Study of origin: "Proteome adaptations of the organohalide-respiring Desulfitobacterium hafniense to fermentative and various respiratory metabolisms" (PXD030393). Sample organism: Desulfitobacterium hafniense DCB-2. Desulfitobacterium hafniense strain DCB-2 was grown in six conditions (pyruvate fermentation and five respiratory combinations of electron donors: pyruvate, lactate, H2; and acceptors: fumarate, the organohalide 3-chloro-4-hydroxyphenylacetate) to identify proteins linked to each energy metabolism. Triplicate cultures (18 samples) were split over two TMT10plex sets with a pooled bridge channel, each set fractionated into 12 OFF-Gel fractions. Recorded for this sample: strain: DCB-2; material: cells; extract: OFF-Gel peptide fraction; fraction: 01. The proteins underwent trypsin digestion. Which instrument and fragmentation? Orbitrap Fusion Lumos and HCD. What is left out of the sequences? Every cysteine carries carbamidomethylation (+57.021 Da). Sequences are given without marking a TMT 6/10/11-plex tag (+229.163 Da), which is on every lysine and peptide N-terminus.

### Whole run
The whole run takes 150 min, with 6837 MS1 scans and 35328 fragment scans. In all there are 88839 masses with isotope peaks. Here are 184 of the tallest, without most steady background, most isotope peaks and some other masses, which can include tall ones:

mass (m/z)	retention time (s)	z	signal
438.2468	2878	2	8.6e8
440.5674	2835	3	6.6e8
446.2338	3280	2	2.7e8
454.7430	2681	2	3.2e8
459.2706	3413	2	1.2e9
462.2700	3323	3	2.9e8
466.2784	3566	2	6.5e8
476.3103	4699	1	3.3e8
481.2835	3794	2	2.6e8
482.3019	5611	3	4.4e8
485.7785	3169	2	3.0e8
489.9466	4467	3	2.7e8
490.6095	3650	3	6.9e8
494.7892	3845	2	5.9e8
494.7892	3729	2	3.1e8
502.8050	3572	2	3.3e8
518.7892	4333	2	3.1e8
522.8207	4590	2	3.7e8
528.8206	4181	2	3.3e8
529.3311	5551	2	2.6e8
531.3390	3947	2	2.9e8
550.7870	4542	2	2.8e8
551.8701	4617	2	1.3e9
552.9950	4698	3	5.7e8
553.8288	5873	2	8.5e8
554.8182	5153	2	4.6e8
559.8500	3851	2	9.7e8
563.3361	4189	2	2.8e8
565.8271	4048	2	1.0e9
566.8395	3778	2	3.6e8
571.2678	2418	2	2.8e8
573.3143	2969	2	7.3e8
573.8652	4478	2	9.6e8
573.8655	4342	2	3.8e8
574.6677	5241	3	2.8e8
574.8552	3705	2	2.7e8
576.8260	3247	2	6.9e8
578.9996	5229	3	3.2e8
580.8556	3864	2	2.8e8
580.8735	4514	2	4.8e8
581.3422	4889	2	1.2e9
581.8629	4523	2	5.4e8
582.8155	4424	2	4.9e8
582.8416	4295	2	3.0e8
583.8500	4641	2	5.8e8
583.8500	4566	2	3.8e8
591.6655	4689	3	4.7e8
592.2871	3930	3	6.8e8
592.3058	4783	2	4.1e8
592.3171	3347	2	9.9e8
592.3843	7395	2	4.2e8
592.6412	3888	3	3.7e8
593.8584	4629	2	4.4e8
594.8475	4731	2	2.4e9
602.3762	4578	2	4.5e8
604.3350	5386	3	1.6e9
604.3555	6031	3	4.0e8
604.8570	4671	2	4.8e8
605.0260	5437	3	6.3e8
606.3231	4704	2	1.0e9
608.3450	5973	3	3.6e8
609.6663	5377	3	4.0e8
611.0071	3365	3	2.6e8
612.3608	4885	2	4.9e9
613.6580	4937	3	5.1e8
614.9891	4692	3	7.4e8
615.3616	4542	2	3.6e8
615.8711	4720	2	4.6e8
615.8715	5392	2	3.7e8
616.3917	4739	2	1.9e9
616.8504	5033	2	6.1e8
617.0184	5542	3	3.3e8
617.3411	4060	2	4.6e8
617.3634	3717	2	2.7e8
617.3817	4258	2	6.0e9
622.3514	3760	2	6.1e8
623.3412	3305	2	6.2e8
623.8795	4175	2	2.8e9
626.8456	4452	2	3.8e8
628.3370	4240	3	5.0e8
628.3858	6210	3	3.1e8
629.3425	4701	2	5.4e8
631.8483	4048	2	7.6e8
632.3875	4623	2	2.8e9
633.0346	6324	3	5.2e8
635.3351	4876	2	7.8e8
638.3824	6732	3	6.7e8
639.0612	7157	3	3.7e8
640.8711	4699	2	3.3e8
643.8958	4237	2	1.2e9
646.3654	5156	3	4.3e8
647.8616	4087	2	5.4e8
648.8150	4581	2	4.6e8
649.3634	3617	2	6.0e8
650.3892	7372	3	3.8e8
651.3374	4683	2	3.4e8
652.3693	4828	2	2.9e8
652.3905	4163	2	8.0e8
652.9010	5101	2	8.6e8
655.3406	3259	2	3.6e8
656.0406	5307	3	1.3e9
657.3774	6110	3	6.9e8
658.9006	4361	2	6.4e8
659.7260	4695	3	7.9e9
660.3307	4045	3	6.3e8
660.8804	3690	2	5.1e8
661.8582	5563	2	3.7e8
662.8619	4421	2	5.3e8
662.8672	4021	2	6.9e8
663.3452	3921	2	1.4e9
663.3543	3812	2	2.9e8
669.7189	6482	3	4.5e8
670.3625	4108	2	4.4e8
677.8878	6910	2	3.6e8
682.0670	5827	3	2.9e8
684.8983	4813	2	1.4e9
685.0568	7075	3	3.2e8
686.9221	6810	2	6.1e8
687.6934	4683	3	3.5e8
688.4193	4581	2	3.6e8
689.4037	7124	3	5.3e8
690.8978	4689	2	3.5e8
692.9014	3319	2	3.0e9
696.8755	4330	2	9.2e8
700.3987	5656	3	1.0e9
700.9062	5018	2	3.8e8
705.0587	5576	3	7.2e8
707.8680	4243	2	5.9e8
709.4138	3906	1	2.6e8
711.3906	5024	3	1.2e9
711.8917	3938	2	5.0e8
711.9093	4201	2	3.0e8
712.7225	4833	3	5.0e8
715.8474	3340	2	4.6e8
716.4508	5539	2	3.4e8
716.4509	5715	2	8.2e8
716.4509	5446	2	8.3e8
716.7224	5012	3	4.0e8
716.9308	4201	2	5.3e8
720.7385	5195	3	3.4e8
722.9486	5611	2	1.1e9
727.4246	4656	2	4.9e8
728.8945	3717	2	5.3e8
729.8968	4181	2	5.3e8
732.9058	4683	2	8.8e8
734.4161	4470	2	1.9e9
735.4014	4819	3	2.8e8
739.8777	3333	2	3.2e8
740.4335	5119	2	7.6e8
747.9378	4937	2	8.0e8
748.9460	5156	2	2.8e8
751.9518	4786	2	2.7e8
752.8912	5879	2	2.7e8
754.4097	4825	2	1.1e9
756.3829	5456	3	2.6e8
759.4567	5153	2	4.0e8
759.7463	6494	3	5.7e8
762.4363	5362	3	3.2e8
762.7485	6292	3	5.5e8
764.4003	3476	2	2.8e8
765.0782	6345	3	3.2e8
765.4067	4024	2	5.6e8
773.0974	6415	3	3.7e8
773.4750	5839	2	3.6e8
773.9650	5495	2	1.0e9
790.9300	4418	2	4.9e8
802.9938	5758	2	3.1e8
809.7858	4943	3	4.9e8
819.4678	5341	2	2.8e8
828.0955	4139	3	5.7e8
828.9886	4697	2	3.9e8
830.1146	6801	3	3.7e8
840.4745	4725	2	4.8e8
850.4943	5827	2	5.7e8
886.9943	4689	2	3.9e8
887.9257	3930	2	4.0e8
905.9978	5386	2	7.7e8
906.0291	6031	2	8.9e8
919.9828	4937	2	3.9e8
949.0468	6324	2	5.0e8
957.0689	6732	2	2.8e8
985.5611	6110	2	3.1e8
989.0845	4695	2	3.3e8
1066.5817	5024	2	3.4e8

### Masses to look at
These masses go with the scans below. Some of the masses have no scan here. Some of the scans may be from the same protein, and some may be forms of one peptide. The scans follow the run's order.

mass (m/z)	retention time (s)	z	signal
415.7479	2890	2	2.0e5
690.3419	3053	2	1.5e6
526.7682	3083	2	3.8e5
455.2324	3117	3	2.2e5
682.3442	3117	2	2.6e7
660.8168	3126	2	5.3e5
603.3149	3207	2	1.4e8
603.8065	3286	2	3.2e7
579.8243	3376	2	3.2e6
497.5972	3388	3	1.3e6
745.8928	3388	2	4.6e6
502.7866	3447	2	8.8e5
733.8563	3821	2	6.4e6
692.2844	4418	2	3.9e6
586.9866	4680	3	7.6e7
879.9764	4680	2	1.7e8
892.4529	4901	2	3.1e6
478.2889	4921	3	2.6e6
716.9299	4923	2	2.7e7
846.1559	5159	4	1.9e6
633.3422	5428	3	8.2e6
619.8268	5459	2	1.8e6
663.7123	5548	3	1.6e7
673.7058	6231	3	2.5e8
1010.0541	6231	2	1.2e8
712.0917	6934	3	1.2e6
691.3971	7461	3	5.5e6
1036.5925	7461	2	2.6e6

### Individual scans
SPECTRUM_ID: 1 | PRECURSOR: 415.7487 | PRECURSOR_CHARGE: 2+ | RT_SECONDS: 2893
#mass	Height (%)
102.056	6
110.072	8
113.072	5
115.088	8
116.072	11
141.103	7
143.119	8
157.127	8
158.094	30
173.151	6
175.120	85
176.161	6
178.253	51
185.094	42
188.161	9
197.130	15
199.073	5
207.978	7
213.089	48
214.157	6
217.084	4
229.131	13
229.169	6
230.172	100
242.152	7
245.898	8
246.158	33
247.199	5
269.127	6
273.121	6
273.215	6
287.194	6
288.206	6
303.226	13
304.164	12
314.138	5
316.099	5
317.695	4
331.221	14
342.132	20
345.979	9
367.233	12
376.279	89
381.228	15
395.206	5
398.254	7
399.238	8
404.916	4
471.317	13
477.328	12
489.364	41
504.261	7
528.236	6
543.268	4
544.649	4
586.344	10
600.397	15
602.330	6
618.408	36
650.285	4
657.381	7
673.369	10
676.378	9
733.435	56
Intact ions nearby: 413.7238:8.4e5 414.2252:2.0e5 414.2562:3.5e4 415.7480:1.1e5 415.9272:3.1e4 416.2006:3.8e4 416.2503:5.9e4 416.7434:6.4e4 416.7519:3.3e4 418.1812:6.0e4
First choice: unknown

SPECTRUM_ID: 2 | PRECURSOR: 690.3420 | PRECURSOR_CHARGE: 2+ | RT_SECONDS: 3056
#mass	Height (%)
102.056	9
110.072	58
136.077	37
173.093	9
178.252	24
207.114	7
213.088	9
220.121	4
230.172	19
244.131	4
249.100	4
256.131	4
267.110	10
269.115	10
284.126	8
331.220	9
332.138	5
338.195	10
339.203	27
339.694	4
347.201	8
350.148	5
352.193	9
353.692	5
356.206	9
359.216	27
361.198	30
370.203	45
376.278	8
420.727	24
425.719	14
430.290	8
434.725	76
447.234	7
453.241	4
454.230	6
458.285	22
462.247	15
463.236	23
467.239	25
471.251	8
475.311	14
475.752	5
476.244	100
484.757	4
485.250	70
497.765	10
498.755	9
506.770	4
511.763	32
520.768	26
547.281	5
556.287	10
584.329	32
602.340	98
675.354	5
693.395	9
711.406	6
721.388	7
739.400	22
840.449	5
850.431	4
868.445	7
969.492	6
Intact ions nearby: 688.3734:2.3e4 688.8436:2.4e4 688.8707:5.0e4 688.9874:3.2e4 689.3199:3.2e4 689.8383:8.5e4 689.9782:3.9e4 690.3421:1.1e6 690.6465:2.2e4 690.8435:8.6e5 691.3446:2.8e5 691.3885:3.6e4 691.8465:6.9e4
First choice: unidentified

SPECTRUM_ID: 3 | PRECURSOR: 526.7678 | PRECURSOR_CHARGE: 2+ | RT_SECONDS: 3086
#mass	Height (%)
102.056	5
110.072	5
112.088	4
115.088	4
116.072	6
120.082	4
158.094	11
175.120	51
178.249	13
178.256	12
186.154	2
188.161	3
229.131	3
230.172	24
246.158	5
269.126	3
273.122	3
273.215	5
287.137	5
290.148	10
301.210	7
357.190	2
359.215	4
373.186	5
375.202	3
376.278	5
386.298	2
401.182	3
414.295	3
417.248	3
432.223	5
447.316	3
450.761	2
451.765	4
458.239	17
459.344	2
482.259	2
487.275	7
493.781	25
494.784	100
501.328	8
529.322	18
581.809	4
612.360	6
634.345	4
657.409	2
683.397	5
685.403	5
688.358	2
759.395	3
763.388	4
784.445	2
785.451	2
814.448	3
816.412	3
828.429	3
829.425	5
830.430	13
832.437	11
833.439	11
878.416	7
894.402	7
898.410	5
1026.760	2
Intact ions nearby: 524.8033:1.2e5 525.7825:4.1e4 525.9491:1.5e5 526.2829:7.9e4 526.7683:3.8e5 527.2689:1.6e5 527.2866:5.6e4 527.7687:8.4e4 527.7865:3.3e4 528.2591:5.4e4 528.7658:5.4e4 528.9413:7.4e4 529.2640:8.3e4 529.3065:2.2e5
First choice: no peptide assigned

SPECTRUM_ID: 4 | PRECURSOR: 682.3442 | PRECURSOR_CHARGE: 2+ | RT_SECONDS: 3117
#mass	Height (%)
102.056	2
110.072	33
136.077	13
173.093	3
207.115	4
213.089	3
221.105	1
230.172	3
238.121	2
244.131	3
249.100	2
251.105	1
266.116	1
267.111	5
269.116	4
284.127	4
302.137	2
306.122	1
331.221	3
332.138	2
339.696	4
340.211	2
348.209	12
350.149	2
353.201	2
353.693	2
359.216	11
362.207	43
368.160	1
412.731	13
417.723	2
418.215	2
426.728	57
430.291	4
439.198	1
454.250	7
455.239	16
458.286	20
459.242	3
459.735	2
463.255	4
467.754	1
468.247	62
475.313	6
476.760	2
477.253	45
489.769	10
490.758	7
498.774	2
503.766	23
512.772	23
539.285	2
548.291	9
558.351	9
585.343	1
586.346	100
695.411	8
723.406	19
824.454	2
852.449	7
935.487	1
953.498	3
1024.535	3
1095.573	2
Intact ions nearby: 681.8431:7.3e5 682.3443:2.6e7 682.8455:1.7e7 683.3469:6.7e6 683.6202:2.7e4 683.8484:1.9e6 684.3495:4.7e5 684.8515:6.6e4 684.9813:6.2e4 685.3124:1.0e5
First choice: EVQHETAAYS, secure, 99%
From: 4Fe-4S ferredoxin iron-sulfur binding domain protein (Dhaf_1983, B8FRA8)
Fragment ions:
269.116: y2
359.216: b1
458.286: b2
586.346: b3
723.406: b4
852.449: b5
426.728: b5++
953.498: b6
477.253: b6++
1024.535: b7
512.772: b7++
1095.573: b8
548.291: b8++
251.105: y2-H2O
417.723: b5-H2O++
418.215: b5-NH3++
935.487: b6-H2O
468.247: b6-H2O++
503.766: b7-H2O++
539.285: b8-H2O++
331.221: a1
430.291: a2
558.351: a3
695.411: a4
824.454: a5
173.093: internal TA
244.131: internal TAA
249.100: internal HE-H2O
267.111: internal HE
284.127: internal ETA-H2O
302.137: internal ETA
350.149: internal HET-H2O
368.160: internal HET
439.198: internal HETA
102.056: immonium E
110.072: immonium H
136.077: immonium Y
230.172: intact tag

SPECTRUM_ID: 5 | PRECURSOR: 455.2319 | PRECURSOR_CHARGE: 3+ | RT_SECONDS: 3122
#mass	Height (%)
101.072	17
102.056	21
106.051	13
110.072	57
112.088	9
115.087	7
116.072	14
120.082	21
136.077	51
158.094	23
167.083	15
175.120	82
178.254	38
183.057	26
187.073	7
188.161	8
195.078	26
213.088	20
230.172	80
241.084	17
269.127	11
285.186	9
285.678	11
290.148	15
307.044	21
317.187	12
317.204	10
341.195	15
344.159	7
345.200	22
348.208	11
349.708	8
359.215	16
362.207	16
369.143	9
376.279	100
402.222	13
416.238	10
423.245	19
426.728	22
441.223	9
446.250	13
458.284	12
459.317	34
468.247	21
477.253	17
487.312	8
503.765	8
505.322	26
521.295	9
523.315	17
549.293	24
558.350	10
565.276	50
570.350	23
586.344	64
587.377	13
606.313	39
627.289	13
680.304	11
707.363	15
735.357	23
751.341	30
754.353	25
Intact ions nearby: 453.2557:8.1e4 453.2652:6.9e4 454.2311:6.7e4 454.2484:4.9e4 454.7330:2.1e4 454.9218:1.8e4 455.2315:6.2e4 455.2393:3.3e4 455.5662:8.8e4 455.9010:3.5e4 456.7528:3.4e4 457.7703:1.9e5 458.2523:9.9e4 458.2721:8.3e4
The same neutral mass as scan 4, at another charge and at about the same time. The peaks in common include that scan's b1, b2, b3, b5++ and b6++.
First choice: EVQHETAAYS, secure, 99%
From: 4Fe-4S ferredoxin iron-sulfur binding domain protein (Dhaf_1983, B8FRA8)
Fragment ions:
106.051: y1
359.215: b1
458.284: b2
586.344: b3
362.207: b4++
426.728: b5++
477.253: b6++
468.247: b6-H2O++
503.765: b7-H2O++
558.350: a3
101.072: immonium Q
102.056: immonium E
110.072: immonium H
136.077: immonium Y
230.172: intact tag

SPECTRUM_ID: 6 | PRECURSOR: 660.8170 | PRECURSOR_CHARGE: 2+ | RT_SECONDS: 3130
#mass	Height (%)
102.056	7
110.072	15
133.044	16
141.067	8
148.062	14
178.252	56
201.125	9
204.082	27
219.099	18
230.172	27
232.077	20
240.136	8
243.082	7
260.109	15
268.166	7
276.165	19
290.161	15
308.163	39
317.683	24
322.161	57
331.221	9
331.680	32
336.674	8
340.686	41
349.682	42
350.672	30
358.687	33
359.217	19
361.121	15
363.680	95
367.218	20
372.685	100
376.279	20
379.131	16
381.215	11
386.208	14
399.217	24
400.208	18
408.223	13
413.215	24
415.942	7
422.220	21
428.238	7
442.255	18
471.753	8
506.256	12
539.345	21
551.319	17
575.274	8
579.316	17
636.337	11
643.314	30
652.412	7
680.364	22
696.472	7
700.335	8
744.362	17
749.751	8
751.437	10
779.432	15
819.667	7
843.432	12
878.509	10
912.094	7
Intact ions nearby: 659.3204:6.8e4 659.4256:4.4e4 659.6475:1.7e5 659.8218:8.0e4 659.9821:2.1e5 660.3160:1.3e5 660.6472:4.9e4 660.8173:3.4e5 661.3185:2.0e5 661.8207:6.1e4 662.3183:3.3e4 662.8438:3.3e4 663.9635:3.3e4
First choice: EM(+15.99)HTVVCAE, secure, 98%
From: Uncharacterized protein (Dhaf_4753, B8FYZ6)
Fragment ions:
148.062: y1
219.099: y2
379.131: y3
359.217: b1
506.256: b2
643.314: b3
744.362: b4
372.685: b4++
843.432: b5
422.220: b5++
471.753: b6++
361.121: y3-H2O
442.255: b2-CH4SO
579.316: b3-CH4SO
680.364: b4-CH4SO
363.680: b4-H2O++
779.432: b5-CH4SO
413.215: b5-H2O++
331.221: a1
102.056: immonium E
110.072: immonium H
133.044: immonium C(cam)
230.172: intact tag

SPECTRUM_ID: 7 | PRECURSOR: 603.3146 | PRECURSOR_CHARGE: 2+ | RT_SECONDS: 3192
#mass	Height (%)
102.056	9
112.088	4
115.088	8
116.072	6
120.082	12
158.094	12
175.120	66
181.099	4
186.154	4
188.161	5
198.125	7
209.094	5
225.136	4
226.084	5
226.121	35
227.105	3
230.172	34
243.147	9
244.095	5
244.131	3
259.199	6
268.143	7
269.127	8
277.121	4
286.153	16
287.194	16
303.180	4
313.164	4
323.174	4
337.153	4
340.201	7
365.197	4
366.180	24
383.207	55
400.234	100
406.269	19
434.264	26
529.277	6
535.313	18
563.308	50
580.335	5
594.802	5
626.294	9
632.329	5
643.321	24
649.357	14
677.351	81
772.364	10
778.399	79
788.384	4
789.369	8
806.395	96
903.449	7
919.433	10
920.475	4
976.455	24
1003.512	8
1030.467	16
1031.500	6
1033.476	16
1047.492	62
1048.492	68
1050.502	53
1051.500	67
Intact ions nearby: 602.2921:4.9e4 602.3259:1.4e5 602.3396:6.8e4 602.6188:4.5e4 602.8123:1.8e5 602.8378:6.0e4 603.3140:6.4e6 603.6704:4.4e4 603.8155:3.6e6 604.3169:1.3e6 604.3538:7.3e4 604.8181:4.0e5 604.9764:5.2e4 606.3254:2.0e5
First choice: GFENEPQR, secure, 99%
From: Uncharacterized protein (Dhaf_4753, B8FYZ6)
Fragment ions:
175.120: y1
303.180: y2
400.234: y3
529.277: y4
643.321: y5
772.364: y6
919.433: y7
287.194: b1
434.264: b2
563.308: b3
677.351: b4
806.395: b5
903.449: b6
1031.500: b7
158.094: y1-NH3
286.153: y2-NH3
383.207: y3-NH3
626.294: y5-NH3
788.384: b5-H2O
789.369: b5-NH3
259.199: a1
406.269: a2
535.313: a3
649.357: a4
778.399: a5
1003.512: a7
594.802: prec-NH3++
198.125: internal PQ-CO
209.094: internal EP-H2O
226.084: internal EN-H2O
226.121: internal PQ
227.105: internal EP
244.095: internal EN
277.121: internal FE
102.056: immonium E
112.088: immonium R-NH3
120.082: immonium F
230.172: intact tag

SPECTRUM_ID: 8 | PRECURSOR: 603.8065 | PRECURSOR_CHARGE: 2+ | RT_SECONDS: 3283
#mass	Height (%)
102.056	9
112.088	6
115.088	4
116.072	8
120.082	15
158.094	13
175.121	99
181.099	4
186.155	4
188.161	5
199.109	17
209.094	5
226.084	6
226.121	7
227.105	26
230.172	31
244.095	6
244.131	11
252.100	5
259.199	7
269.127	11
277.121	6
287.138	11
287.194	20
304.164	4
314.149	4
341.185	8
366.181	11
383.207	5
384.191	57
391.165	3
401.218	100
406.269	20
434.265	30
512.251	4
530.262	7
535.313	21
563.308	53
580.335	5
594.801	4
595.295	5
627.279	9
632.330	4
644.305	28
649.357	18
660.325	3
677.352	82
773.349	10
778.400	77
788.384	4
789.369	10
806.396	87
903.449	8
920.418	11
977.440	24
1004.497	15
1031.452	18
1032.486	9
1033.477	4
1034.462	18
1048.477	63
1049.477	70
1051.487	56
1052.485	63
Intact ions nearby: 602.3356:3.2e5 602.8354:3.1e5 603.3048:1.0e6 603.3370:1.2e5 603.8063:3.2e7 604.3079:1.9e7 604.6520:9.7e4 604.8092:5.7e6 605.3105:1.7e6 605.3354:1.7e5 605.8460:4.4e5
Relative to scan 7, the neutral mass is about 0.98 Da heavier. The peaks in common include that scan's b1, b2, b3, b4, b5, b6 and y1. Moved by the same mass: scan 7's b7 to 1032.486, y2 to 304.164, y3 to 401.218, y4 to 530.262, y5 to 644.305.
First choice: GFENEPQ(+0.98)R, secure, 99%
From: Uncharacterized protein (Dhaf_4753, B8FYZ6)
Fragment ions:
175.121: y1
304.164: y2
401.218: y3
530.262: y4
644.305: y5
773.349: y6
920.418: y7
287.194: b1
434.265: b2
563.308: b3
677.352: b4
806.396: b5
903.449: b6
1032.486: b7
158.094: y1-NH3
287.138: y2-NH3
383.207: y3-H2O
384.191: y3-NH3
512.251: y4-H2O
627.279: y5-NH3
660.325: b4-NH3
788.384: b5-H2O
789.369: b5-NH3
259.199: a1
406.269: a2
535.313: a3
649.357: a4
778.400: a5
1004.497: a7
594.801: prec-H2O++
595.295: prec-NH3++
199.109: internal EP-CO
209.094: internal EP-H2O
226.084: internal EN-H2O
227.105: internal EP
244.095: internal EN
277.121: internal FE
391.165: internal FEN
102.056: immonium E
112.088: immonium R-NH3
120.082: immonium F
230.172: intact tag

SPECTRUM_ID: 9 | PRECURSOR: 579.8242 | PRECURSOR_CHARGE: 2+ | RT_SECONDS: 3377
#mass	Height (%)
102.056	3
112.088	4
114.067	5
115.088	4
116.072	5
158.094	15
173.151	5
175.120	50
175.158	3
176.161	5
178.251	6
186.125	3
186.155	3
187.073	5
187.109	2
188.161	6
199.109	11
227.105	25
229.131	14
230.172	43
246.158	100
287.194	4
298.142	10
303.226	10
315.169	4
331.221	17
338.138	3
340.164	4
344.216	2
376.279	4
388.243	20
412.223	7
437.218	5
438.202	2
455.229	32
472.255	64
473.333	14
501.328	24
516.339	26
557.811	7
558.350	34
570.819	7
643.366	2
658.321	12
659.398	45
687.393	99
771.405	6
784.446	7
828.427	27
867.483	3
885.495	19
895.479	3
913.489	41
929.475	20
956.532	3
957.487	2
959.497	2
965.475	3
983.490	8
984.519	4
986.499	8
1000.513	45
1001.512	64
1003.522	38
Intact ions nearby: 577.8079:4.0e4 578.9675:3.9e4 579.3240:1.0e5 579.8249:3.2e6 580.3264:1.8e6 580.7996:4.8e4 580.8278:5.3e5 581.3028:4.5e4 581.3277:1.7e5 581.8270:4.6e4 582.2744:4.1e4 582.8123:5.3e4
First choice: TGLGEPEAR, secure, 99%
From: FAD-dependent pyridine nucleotide-disulphide oxidoreductase (Dhaf_0250, B8G0P9)
Fragment ions:
175.120: y1
246.158: y2
472.255: y4
658.321: y6
771.405: y7
828.427: y8
331.221: b1
388.243: b2
501.328: b3
558.350: b4
687.393: b5
784.446: b6
913.489: b7
984.519: b8
158.094: y1-NH3
229.131: y2-NH3
455.229: y4-NH3
895.479: b7-H2O
303.226: a1
473.333: a3
659.398: a5
885.495: a7
956.532: a8
570.819: prec-H2O++
187.073: internal GE
199.109: internal EP-CO
227.105: internal EP
298.142: internal PEA
102.056: immonium E
112.088: immonium R-NH3
230.172: intact tag

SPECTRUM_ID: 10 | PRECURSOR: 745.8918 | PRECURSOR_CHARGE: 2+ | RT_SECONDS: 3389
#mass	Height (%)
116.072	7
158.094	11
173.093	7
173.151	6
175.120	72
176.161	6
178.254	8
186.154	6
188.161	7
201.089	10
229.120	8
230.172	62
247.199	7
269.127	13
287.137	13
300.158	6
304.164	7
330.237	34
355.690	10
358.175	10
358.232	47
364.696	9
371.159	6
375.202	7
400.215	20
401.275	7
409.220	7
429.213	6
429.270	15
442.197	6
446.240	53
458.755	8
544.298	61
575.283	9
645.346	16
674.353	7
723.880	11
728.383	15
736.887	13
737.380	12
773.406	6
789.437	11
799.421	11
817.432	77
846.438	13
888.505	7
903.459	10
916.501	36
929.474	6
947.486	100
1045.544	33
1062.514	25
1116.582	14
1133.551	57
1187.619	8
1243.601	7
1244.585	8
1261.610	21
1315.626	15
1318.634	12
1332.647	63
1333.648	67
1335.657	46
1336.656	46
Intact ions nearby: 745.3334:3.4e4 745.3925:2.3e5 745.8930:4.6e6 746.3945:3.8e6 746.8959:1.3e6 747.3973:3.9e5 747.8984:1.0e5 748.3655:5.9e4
First choice: QADTTAVEAAER, secure, 99%
From: Aspartyl/glutamyl-tRNA(Asn/Gln) amidotransferase subunit C (gatC, B8FXM4)
Fragment ions:
175.120: y1
304.164: y2
375.202: y3
446.240: y4
575.283: y5
674.353: y6
846.438: y8
947.486: y9
1062.514: y10
1133.551: y11
358.232: b1
429.270: b2
544.298: b3
645.346: b4
817.432: b6
916.501: b7
1045.544: b8
1116.582: b9
1187.619: b10
158.094: y1-NH3
287.137: y2-NH3
358.175: y3-NH3
429.213: y4-NH3
929.474: y9-H2O
728.383: b5-H2O
799.421: b6-H2O
330.237: a1
401.275: a2
789.437: a6
888.505: a7
736.887: prec-H2O++
737.380: prec-NH3++
173.093: internal TA
201.089: internal EA
229.120: internal VE
300.158: internal AVE
230.172: intact tag

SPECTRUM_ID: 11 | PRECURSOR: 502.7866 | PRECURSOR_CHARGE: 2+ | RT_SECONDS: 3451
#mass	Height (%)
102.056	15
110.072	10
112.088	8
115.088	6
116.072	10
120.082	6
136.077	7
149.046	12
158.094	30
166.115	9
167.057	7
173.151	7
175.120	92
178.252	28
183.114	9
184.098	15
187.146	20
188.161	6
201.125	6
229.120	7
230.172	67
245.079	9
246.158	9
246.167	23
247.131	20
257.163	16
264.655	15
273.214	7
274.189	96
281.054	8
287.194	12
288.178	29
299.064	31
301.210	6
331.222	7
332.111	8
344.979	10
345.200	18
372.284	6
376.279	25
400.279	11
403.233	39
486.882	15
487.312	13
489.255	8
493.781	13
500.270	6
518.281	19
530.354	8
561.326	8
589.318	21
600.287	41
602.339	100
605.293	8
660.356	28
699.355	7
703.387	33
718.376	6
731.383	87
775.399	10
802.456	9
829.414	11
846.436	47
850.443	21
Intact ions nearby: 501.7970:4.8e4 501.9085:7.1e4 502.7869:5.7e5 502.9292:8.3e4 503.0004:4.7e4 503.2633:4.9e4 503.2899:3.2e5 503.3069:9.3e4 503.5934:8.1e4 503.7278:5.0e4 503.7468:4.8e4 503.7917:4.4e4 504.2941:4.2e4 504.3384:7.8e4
First choice: GLSDQ(+0.98)VR, secure, 99%
From: 4Fe-4S ferredoxin iron-sulfur binding domain protein (Dhaf_1983, B8FRA8)
Fragment ions:
175.120: y1
274.189: y2
403.233: y3
605.293: y5
718.376: y6
287.194: b1
400.279: b2
487.312: b3
602.339: b4
731.383: b5
158.094: y1-NH3
257.163: y2-NH3
372.284: a2
703.387: a5
493.781: prec-H2O++
183.114: internal LS-H2O
201.125: internal LS
229.120: internal Q(+0.98)V
245.079: internal DQ(+0.98)
332.111: internal SDQ(+0.98)
112.088: immonium R-NH3
230.172: intact tag

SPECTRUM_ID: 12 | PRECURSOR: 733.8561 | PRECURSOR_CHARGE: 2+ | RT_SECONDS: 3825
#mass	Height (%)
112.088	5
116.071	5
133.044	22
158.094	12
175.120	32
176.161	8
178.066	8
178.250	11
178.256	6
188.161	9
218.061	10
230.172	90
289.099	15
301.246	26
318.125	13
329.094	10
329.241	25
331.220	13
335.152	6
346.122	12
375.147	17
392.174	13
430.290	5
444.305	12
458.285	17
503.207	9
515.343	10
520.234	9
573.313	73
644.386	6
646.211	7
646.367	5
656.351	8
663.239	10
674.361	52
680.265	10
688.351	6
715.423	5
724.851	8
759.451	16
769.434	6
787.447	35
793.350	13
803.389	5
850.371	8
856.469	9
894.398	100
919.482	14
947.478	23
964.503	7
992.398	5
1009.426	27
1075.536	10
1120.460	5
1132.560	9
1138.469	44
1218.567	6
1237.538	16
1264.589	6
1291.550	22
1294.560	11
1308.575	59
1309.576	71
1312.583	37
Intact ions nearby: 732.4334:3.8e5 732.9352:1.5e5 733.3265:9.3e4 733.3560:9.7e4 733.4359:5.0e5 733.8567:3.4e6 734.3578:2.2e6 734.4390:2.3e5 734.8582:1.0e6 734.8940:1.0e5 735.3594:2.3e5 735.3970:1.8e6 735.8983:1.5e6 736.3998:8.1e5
First choice: VEDTLCQGCR, secure, 99%
From: 4Fe-4S ferredoxin iron-sulfur binding domain protein (Dhaf_1983, B8FRA8)
Fragment ions:
175.120: y1
335.152: y2
392.174: y3
520.234: y4
680.265: y5
793.350: y6
894.398: y7
1009.426: y8
1138.469: y9
329.241: b1
458.285: b2
573.313: b3
674.361: b4
787.447: b5
947.478: b6
1075.536: b7
1132.560: b8
158.094: y1-NH3
318.125: y2-NH3
375.147: y3-NH3
503.207: y4-NH3
663.239: y5-NH3
992.398: y8-NH3
1120.460: y9-H2O
656.351: b4-H2O
769.434: b5-H2O
301.246: a1
430.290: a2
646.367: a4
759.451: a5
919.482: a6
724.851: prec-H2O++
218.061: internal GC
289.099: internal CQ
346.122: internal CQG
112.088: immonium R-NH3
133.044: immonium C(cam)
230.172: intact tag

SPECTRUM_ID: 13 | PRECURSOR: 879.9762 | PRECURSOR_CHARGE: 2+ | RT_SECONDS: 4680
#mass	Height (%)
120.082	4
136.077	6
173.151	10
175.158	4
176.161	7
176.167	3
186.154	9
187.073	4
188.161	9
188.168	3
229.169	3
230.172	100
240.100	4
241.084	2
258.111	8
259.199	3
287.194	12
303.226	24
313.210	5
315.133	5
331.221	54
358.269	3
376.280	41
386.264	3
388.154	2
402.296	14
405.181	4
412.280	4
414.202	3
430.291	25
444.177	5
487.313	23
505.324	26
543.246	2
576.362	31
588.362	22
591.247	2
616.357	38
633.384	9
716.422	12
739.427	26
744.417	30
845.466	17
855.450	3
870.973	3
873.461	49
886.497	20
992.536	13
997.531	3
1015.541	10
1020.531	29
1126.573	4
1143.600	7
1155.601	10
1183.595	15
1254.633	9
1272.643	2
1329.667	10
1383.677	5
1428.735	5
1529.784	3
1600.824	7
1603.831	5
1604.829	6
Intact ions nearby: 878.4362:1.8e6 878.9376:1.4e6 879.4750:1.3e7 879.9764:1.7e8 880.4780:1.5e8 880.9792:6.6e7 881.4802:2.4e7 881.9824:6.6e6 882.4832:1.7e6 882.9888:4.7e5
First choice: TVGEQEFYAEK, secure, 99%
From: Uncharacterized protein (Dhaf_4753, B8FYZ6)
Fragment ions:
376.280: y1
505.324: y2
576.362: y3
739.427: y4
886.497: y5
1015.541: y6
1143.600: y7
1272.643: y8
1329.667: y9
1428.735: y10
331.221: b1
430.291: b2
487.313: b3
616.357: b4
744.417: b5
873.461: b6
1020.531: b7
1183.595: b8
1254.633: b9
1383.677: b10
358.269: y1-H2O
997.531: y6-H2O
1126.573: y7-NH3
412.280: b2-H2O
855.450: b6-H2O
303.226: a1
402.296: a2
588.362: a4
716.422: a5
845.466: a6
992.536: a7
1155.601: a8
870.973: prec-H2O++
187.073: internal GE
240.100: internal EQ-H2O
258.111: internal EQ
315.133: internal GEQ
405.181: internal QEF
414.202: internal VGEQ
444.177: internal GEQE
120.082: immonium F
136.077: immonium Y
230.172: intact tag

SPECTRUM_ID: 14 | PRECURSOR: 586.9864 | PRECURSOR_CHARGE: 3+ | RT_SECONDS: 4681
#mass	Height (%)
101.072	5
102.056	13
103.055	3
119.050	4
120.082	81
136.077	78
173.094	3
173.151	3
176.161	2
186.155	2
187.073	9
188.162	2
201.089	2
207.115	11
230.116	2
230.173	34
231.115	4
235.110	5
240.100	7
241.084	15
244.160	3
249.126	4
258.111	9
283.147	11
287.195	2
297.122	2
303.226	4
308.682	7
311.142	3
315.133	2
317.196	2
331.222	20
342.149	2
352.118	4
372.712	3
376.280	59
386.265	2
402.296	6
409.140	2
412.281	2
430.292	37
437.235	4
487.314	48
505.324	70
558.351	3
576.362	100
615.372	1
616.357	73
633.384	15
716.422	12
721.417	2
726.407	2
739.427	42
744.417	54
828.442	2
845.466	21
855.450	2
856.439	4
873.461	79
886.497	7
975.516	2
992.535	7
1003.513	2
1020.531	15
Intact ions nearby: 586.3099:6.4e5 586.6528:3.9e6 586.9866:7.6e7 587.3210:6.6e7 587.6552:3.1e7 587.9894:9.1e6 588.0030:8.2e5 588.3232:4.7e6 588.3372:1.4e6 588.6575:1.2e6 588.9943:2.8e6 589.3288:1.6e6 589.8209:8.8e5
Same neutral mass as scan 13, in a different charge state and at about the same time. Shared peaks include that scan's b5, b6, b7, y1, y2, y3, y4 and y5.
First choice: TVGEQEFYAEK, secure, 99%
From: Uncharacterized protein (Dhaf_4753, B8FYZ6)
Fragment ions:
376.280: y1
505.324: y2
576.362: y3
739.427: y4
886.497: y5
331.222: b1
430.292: b2
487.314: b3
616.357: b4
744.417: b5
873.461: b6
1020.531: b7
244.160: y2-H2O++
558.351: y3-H2O
721.417: y4-H2O
412.281: b2-H2O
726.407: b5-H2O
855.450: b6-H2O
856.439: b6-NH3
1003.513: b7-NH3
303.226: a1
402.296: a2
716.422: a5
845.466: a6
992.535: a7
173.094: internal AE-CO
187.073: internal GE
201.089: internal AE
207.115: internal YA-CO
230.116: internal EQ-CO
235.110: internal YA
240.100: internal EQ-H2O
258.111: internal EQ
283.147: internal FY-CO
297.122: internal GEQ-H2O
311.142: internal FY
315.133: internal GEQ
101.072: immonium Q
102.056: immonium E
120.082: immonium F
136.077: immonium Y
230.173: intact tag

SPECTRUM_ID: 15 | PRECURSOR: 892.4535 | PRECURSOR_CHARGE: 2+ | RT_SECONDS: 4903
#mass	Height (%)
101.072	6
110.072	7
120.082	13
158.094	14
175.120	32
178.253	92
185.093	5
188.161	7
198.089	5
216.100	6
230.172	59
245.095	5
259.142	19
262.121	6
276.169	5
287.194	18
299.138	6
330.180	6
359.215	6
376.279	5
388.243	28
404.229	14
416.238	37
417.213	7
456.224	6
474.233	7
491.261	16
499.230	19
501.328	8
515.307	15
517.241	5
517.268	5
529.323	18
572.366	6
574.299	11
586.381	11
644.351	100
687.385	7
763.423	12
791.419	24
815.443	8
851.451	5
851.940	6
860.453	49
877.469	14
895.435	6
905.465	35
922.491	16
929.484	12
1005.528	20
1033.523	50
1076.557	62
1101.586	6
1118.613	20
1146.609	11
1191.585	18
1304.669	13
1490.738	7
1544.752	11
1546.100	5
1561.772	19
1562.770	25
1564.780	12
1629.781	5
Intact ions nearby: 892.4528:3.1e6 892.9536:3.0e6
First choice: GELDFNQIM(+15.99)SQTR, secure, 99%
From: Uncharacterized protein (Dhaf_4202, B8FTW7)
Fragment ions:
175.120: y1
276.169: y2
404.229: y3
491.261: y4
287.194: b1
416.238: b2
529.323: b3
644.351: b4
791.419: b5
905.465: b6
1033.523: b7
1146.609: b8
158.094: y1-NH3
259.142: y2-NH3
474.233: y4-NH3
574.299: y5-CH4SO
687.385: y6-CH4SO
815.443: y7-CH4SO
929.484: y8-CH4SO
1076.557: y9-CH4SO
1191.585: y10-CH4SO
1304.669: y11-CH4SO
1490.738: b11-H2O
388.243: a2
501.328: a3
763.423: a5
877.469: a6
1005.528: a7
1118.613: a8
860.453: prec-CH4SO++
198.089: internal SQ-H2O
216.100: internal SQ
262.121: internal FN
101.072: immonium Q
120.082: immonium F
230.172: intact tag

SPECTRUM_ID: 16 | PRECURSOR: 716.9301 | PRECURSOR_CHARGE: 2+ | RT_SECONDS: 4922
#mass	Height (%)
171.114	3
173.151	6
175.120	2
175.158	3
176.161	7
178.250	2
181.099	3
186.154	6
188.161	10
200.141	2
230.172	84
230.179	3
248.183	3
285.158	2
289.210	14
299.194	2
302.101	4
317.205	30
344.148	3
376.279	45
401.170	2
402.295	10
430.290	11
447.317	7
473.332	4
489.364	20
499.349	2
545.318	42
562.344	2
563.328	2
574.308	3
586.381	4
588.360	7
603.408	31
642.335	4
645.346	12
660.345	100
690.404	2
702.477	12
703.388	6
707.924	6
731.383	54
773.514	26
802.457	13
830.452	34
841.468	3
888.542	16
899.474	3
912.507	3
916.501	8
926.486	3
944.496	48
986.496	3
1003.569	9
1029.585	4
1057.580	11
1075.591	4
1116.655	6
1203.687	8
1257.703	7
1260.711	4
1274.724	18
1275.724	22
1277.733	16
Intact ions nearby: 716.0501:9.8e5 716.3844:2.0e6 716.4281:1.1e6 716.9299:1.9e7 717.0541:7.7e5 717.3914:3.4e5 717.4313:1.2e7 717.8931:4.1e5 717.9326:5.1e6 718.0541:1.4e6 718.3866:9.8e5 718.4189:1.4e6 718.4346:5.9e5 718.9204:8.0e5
First choice: SLDDAVNIK, secure, 99%
From: FAD-dependent pyridine nucleotide-disulphide oxidoreductase (Dhaf_0250, B8G0P9)
Fragment ions:
376.279: y1
489.364: y2
603.408: y3
702.477: y4
773.514: y5
888.542: y6
1003.569: y7
1116.655: y8
317.205: b1
430.290: b2
545.318: b3
660.345: b4
731.383: b5
830.452: b6
944.496: b7
1057.580: b8
586.381: y3-NH3
642.335: b4-H2O
926.486: b7-H2O
289.210: a1
402.295: a2
703.388: a5
802.457: a6
916.501: a7
1029.585: a8
707.924: prec-H2O++
171.114: internal AV
285.158: internal AVN
302.101: internal DDA
344.148: internal LDD
401.170: internal DDAV
230.172: intact tag

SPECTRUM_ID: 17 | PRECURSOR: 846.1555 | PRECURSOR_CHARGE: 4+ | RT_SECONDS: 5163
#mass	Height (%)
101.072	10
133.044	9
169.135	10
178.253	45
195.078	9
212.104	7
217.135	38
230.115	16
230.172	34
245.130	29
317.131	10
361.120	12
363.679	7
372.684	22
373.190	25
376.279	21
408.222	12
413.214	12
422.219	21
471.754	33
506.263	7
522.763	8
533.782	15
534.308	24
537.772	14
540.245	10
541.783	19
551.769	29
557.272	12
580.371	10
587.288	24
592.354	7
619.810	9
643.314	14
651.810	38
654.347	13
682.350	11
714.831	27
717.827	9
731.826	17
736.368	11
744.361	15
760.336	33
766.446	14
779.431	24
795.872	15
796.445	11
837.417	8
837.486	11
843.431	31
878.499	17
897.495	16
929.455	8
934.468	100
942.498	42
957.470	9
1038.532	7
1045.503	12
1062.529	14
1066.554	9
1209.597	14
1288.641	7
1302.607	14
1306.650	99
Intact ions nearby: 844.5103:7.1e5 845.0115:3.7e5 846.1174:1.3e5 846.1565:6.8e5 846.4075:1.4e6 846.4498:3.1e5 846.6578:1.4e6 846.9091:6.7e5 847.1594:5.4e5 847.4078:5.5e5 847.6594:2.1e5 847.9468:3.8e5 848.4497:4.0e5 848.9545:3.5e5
Against scan 6, this peptide measures about 2060.97 Da heavier. The peaks in common include that scan's b3, b4, b4++, b5, b5++ and b6++.
First choice: EM(+15.99)HTVVCAECGVETQVPFQPTSDRPVY, favoured, 80% / EMH(+15.99)TVVCAECGVETQVPFQPTSDRPVY, outside chance, 15%
From: Uncharacterized protein (Dhaf_4753, B8FYZ6)
Fragment ions, assuming the first:
534.308: y4
736.368: y6
837.417: y7
934.468: y8
1062.529: y9
1209.597: y10
1306.650: y11
643.314: b3
744.361: b4
372.684: b4++
843.431: b5
422.219: b5++
942.498: b6
471.754: b6++
551.769: b7++
587.288: b8++
1302.607: b9
651.810: b9++
731.826: b10++
760.336: b11++
1045.503: y9-NH3
522.763: y9-H2O++
1288.641: y11-H2O
363.679: b4-H2O++
779.431: b5-CH4SO
413.214: b5-H2O++
878.499: b6-CH4SO
1038.532: b7-CH4SO
212.104: internal TQ-H2O
217.135: internal PF-CO
230.115: internal TQ
245.130: internal PF
317.131: internal CGV
361.120: internal CAE
373.190: internal PFQ
557.272: internal PTSDR
101.072: immonium Q
133.044: immonium C(cam)
230.172: intact tag

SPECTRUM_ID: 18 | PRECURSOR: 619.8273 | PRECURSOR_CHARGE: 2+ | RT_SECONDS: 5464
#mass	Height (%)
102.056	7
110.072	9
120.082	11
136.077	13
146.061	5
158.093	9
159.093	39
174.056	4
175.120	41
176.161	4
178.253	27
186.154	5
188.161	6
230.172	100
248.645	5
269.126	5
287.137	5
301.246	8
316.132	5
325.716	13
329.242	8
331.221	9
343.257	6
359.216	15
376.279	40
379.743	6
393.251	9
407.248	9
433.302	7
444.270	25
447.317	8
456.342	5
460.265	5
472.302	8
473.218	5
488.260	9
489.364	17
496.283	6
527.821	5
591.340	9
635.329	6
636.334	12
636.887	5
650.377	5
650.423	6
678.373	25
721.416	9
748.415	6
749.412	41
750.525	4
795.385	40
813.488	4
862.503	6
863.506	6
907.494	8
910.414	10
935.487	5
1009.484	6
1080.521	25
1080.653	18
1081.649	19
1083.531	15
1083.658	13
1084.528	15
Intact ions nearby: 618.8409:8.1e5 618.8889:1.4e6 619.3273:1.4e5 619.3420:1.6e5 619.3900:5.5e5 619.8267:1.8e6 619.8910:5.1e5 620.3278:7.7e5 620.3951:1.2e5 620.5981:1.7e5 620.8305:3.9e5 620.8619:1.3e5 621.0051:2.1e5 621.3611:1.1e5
First choice: unassigned

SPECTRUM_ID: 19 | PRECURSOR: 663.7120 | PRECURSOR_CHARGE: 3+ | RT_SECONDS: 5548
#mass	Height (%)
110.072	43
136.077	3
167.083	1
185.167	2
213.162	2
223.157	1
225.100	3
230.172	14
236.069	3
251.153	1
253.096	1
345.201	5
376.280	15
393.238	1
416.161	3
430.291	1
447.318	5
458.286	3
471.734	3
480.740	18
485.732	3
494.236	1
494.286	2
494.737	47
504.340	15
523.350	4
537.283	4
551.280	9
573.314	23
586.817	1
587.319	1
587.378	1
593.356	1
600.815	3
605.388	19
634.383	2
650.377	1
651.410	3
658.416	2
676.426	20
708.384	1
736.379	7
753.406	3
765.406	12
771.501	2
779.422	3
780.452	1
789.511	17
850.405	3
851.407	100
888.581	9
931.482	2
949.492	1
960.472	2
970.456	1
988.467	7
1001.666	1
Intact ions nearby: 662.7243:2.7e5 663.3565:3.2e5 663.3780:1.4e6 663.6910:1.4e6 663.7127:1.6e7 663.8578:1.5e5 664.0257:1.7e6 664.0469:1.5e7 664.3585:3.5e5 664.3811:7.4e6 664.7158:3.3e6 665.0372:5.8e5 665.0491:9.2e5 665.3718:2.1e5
First choice: DLDYDHLVLATGAK, secure, 99%
From: FAD-dependent pyridine nucleotide-disulphide oxidoreductase (Dhaf_0250, B8G0P9)
Fragment ions:
376.280: y1
447.318: y2
504.340: y3
605.388: y4
676.426: y5
789.511: y6
888.581: y7
1001.666: y8
345.201: b1
458.286: b2
573.314: b3
736.379: b4
851.407: b5
988.467: b6
494.737: b6++
551.280: b7++
600.815: b8++
587.378: y4-H2O
658.416: y5-H2O
771.501: y6-H2O
970.456: b6-H2O
485.732: b6-H2O++
430.291: a2
708.384: a4
960.472: a6
185.167: internal LV-CO
213.162: internal LV
223.157: internal HL-CO
225.100: internal DH-CO
251.153: internal HL
253.096: internal DH
416.161: internal YDH
110.072: immonium H
136.077: immonium Y
230.172: intact tag
Probable second peptide in the scan: YTVGDPSM(+15.99)LEQFK (3+), giving b2 494.286, y2 523.350, b3 593.356, b4 650.377, y3 651.410, b5 765.406, y4 780.452, b7 949.492

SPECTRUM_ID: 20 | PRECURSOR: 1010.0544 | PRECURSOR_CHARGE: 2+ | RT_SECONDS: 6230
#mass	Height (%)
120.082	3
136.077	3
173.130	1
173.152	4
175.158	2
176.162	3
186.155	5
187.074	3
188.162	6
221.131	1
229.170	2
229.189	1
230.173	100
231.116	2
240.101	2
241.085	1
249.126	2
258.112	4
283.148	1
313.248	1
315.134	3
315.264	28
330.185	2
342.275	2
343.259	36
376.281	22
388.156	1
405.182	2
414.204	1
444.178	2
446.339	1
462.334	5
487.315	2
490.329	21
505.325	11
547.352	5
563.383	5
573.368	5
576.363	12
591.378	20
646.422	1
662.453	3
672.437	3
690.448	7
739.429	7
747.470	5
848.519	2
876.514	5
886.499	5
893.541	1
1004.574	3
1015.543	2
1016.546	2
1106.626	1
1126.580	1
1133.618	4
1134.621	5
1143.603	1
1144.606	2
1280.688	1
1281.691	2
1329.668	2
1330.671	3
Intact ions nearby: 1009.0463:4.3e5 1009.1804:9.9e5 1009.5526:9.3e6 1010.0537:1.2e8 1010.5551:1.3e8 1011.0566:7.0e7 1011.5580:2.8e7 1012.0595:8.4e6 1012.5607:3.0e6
Against scan 13, this peptide measures about 260.16 Da heavier. Recurring here: scan 13's y1, y2, y3, y4, y5, y6, y7 and y9. Shifted by that mass: scan 13's b1 to 591.378 (b3 here), b2 to 690.448 (b4 here), b3 to 747.470 (b5 here), b4 to 876.514 (b6 here), b5 to 1004.574 (b7 here).
First choice: IFTVGEQEFYAEK, secure, 99%
From: Uncharacterized protein (Dhaf_4753, B8FYZ6)
Fragment ions:
376.281: y1
505.325: y2
576.363: y3
739.429: y4
886.499: y5
1015.543: y6
1143.603: y7
1329.668: y9
343.259: b1
490.329: b2
591.378: b3
690.448: b4
747.470: b5
876.514: b6
1004.574: b7
1133.618: b8
1280.688: b9
487.315: y2-H2O
1126.580: y7-NH3
573.368: b3-H2O
672.437: b4-H2O
315.264: a1
462.334: a2
563.383: a3
662.453: a4
848.519: a6
187.074: internal GE
221.131: internal FT-CO
231.116: internal FT-H2O
240.101: internal EQ-H2O
249.126: internal FT
258.112: internal EQ
315.134: internal GEQ
405.182: internal QEF
414.204: internal VGEQ
444.178: internal GEQE
120.082: immonium F
136.077: immonium Y
230.173: intact tag
1016.546: y6 13C
1134.621: b8 13C
1144.606: y7 13C

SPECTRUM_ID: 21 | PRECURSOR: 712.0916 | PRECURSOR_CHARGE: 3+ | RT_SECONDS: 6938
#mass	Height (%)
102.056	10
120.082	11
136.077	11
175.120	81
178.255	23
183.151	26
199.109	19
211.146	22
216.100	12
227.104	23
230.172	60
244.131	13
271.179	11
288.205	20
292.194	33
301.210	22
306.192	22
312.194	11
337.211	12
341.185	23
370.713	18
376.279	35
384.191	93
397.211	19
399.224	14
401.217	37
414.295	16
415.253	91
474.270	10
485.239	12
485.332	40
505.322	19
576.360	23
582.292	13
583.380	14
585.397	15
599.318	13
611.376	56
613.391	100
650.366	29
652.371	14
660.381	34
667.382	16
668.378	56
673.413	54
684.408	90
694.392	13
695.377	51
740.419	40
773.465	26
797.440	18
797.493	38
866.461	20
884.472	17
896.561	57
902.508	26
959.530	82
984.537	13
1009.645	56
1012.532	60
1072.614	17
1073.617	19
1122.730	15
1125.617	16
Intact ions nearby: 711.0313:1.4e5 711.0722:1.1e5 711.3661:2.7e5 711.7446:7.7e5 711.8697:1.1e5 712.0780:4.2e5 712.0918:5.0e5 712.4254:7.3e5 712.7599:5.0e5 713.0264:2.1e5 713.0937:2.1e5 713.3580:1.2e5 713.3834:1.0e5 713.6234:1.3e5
First choice: ANPVEGSQIIVIPLGELR, secure, 99%
From: FAD-dependent pyridine nucleotide-disulphide oxidoreductase (Dhaf_0250, B8G0P9)
Fragment ions:
175.120: y1
288.205: y2
474.270: y4
684.408: y6
797.493: y7
896.561: y8
1009.645: y9
505.322: y9++
1122.730: y10
301.210: b1
415.253: b2
611.376: b4
740.419: b5
797.440: b6
884.472: b7
1012.532: b8
1125.617: b9
271.179: y2-NH3
667.382: y6-NH3
866.461: b7-H2O
583.380: a4
984.537: a8
397.211: internal PLGE
102.056: immonium E
230.172: intact tag

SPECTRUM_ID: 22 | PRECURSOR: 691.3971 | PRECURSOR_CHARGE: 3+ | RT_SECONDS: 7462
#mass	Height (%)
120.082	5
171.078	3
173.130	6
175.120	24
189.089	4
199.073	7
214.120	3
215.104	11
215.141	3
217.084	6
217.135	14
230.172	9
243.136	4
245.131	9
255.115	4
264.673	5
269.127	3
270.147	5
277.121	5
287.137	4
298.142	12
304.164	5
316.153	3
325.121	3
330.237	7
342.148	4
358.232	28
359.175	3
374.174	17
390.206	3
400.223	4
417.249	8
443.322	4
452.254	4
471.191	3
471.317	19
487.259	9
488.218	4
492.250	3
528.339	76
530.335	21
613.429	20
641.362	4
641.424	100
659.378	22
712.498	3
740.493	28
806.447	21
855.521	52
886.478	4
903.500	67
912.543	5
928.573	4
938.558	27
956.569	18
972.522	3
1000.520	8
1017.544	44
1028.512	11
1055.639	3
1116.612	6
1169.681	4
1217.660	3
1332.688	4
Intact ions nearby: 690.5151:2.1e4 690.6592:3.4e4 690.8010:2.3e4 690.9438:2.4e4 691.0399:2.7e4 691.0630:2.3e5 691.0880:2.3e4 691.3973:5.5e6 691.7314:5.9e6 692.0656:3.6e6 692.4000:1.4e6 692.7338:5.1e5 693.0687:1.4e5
First choice: QLGIVDTVNPFELLER, secure, 99%
From: FAD-dependent pyridine nucleotide-disulphide oxidoreductase (Dhaf_0250, B8G0P9)
Fragment ions:
175.120: y1
304.164: y2
417.249: y3
530.335: y4
659.378: y5
806.447: y6
903.500: y7
452.254: y7++
1017.544: y8
1116.612: y9
1217.660: y10
1332.688: y11
358.232: b1
471.317: b2
528.339: b3
641.424: b4
740.493: b5
855.521: b6
956.569: b7
1055.639: b8
1169.681: b9
287.137: y2-NH3
400.223: y3-NH3
641.362: y5-H2O
886.478: y7-NH3
1000.520: y8-NH3
938.558: b7-H2O
330.237: a1
443.322: a2
613.429: a4
712.498: a5
928.573: a7
189.089: internal DT-CO
199.073: internal DT-H2O
214.120: internal VN
215.104: internal VD
215.141: internal EL-CO
217.084: internal DT
217.135: internal PF-CO
243.136: internal EL
245.131: internal PF
277.121: internal FE
298.142: internal VDT-H2O
316.153: internal VDT
359.175: internal NPF
374.174: internal PFE
390.206: internal FEL
487.259: internal PFEL
488.218: internal NPFE
120.082: immonium F
230.172: intact tag

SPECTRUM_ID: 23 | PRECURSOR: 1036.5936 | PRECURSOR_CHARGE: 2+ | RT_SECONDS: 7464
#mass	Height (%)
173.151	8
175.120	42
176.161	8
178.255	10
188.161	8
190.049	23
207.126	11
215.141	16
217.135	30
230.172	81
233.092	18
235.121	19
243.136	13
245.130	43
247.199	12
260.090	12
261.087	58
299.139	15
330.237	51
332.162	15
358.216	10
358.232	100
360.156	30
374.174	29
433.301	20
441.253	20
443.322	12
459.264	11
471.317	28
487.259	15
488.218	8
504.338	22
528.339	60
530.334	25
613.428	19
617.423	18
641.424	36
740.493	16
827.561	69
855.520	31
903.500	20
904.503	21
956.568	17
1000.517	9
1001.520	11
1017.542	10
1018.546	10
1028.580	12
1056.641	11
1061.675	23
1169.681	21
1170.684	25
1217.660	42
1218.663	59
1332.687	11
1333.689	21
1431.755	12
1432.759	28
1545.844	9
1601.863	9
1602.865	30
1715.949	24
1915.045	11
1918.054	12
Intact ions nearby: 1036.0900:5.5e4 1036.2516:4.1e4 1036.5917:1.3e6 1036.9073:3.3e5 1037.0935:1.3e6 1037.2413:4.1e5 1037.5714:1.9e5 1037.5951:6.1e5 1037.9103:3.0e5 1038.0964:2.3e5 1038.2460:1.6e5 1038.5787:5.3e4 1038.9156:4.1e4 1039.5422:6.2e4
The same neutral mass as scan 22, in a different charge state and at about the same time. Recurring here: scan 22's b7, b9, y1, y4, y7, y8, y10 and y11.
First choice: QLGIVDTVNPFELLER, secure, 99%
From: FAD-dependent pyridine nucleotide-disulphide oxidoreductase (Dhaf_0250, B8G0P9)
Fragment ions:
175.120: y1
530.334: y4
903.500: y7
1017.542: y8
1217.660: y10
1332.687: y11
1431.755: y12
1601.863: y14
358.232: b1
471.317: b2
528.339: b3
641.424: b4
740.493: b5
855.520: b6
956.568: b7
1169.681: b9
1000.517: y8-NH3
330.237: a1
443.322: a2
613.428: a4
374.174: internal PFE
487.259: internal PFEL
488.218: internal NPFE
230.172: intact tag
904.503: y7 13C
1001.520: y8-NH3 13C
1018.546: y8 13C
1170.684: b9 13C
1218.663: y10 13C

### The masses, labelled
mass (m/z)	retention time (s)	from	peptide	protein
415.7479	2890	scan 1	no label	-
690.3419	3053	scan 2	no label	-
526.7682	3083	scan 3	no label	-
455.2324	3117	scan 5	EVQHETAAYS	4Fe-4S ferredoxin iron-sulfur binding domain protein (B8FRA8)
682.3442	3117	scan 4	EVQHETAAYS	4Fe-4S ferredoxin iron-sulfur binding domain protein (B8FRA8)
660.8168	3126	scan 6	EM(+15.99)HTVVCAE	Uncharacterized protein (B8FYZ6)
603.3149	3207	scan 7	GFENEPQR	Uncharacterized protein (B8FYZ6)
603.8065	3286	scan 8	GFENEPQ(+0.98)R	Uncharacterized protein (B8FYZ6)
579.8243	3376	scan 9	TGLGEPEAR	FAD-dependent pyridine nucleotide-disulphide oxidoreductase (B8G0P9)
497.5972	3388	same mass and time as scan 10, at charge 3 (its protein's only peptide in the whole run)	QADTTAVEAAER	gatC (rests on one peptide)
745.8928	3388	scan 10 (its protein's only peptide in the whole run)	QADTTAVEAAER	gatC (rests on one peptide)
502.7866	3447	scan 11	GLSDQ(+0.98)VR	4Fe-4S ferredoxin iron-sulfur binding domain protein (B8FRA8)
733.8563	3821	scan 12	VEDTLCQGCR	4Fe-4S ferredoxin iron-sulfur binding domain protein (B8FRA8)
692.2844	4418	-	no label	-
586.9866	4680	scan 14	TVGEQEFYAEK	Uncharacterized protein (B8FYZ6)
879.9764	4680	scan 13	TVGEQEFYAEK	Uncharacterized protein (B8FYZ6)
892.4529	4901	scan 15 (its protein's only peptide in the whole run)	GELDFNQIM(+15.99)SQTR	Uncharacterized protein (B8FTW7) (rests on one peptide)
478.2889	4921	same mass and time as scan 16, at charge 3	SLDDAVNIK	FAD-dependent pyridine nucleotide-disulphide oxidoreductase (B8G0P9)
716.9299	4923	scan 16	SLDDAVNIK	FAD-dependent pyridine nucleotide-disulphide oxidoreductase (B8G0P9)
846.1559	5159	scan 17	EM(+15.99)HTVVCAECGVETQVPFQPTSDRPVY (site uncertain)	Uncharacterized protein (B8FYZ6)
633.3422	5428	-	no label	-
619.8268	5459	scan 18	no label	-
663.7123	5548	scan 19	DLDYDHLVLATGAK	FAD-dependent pyridine nucleotide-disulphide oxidoreductase (B8G0P9)
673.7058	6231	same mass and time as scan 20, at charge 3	IFTVGEQEFYAEK	Uncharacterized protein (B8FYZ6)
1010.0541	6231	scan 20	IFTVGEQEFYAEK	Uncharacterized protein (B8FYZ6)
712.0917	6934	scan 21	ANPVEGSQIIVIPLGELR	FAD-dependent pyridine nucleotide-disulphide oxidoreductase (B8G0P9)
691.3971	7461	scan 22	QLGIVDTVNPFELLER	FAD-dependent pyridine nucleotide-disulphide oxidoreductase (B8G0P9)
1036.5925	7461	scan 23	QLGIVDTVNPFELLER	FAD-dependent pyridine nucleotide-disulphide oxidoreductase (B8G0P9)

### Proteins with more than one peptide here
- Scans 4, 5, 11 and 12: 3 peptides of 4Fe-4S ferredoxin iron-sulfur binding domain protein (Dhaf_1983, B8FRA8). These scans cover residues 61-70, 123-129 and 282-291 of its 291 residues.
- Scans 6, 7, 8, 13, 14, 17 and 20: 5 peptides of Uncharacterized protein (Dhaf_4753, B8FYZ6). These scans cover residues 18-38 and 59-85 of its 97 residues.
- Scans 9, 16, 19, 21, 22 and 23: 5 peptides of FAD-dependent pyridine nucleotide-disulphide oxidoreductase (Dhaf_0250, B8G0P9). These scans cover residues 108-121, 140-148, 349-357, 456-471 and 491-508 of its 564 residues.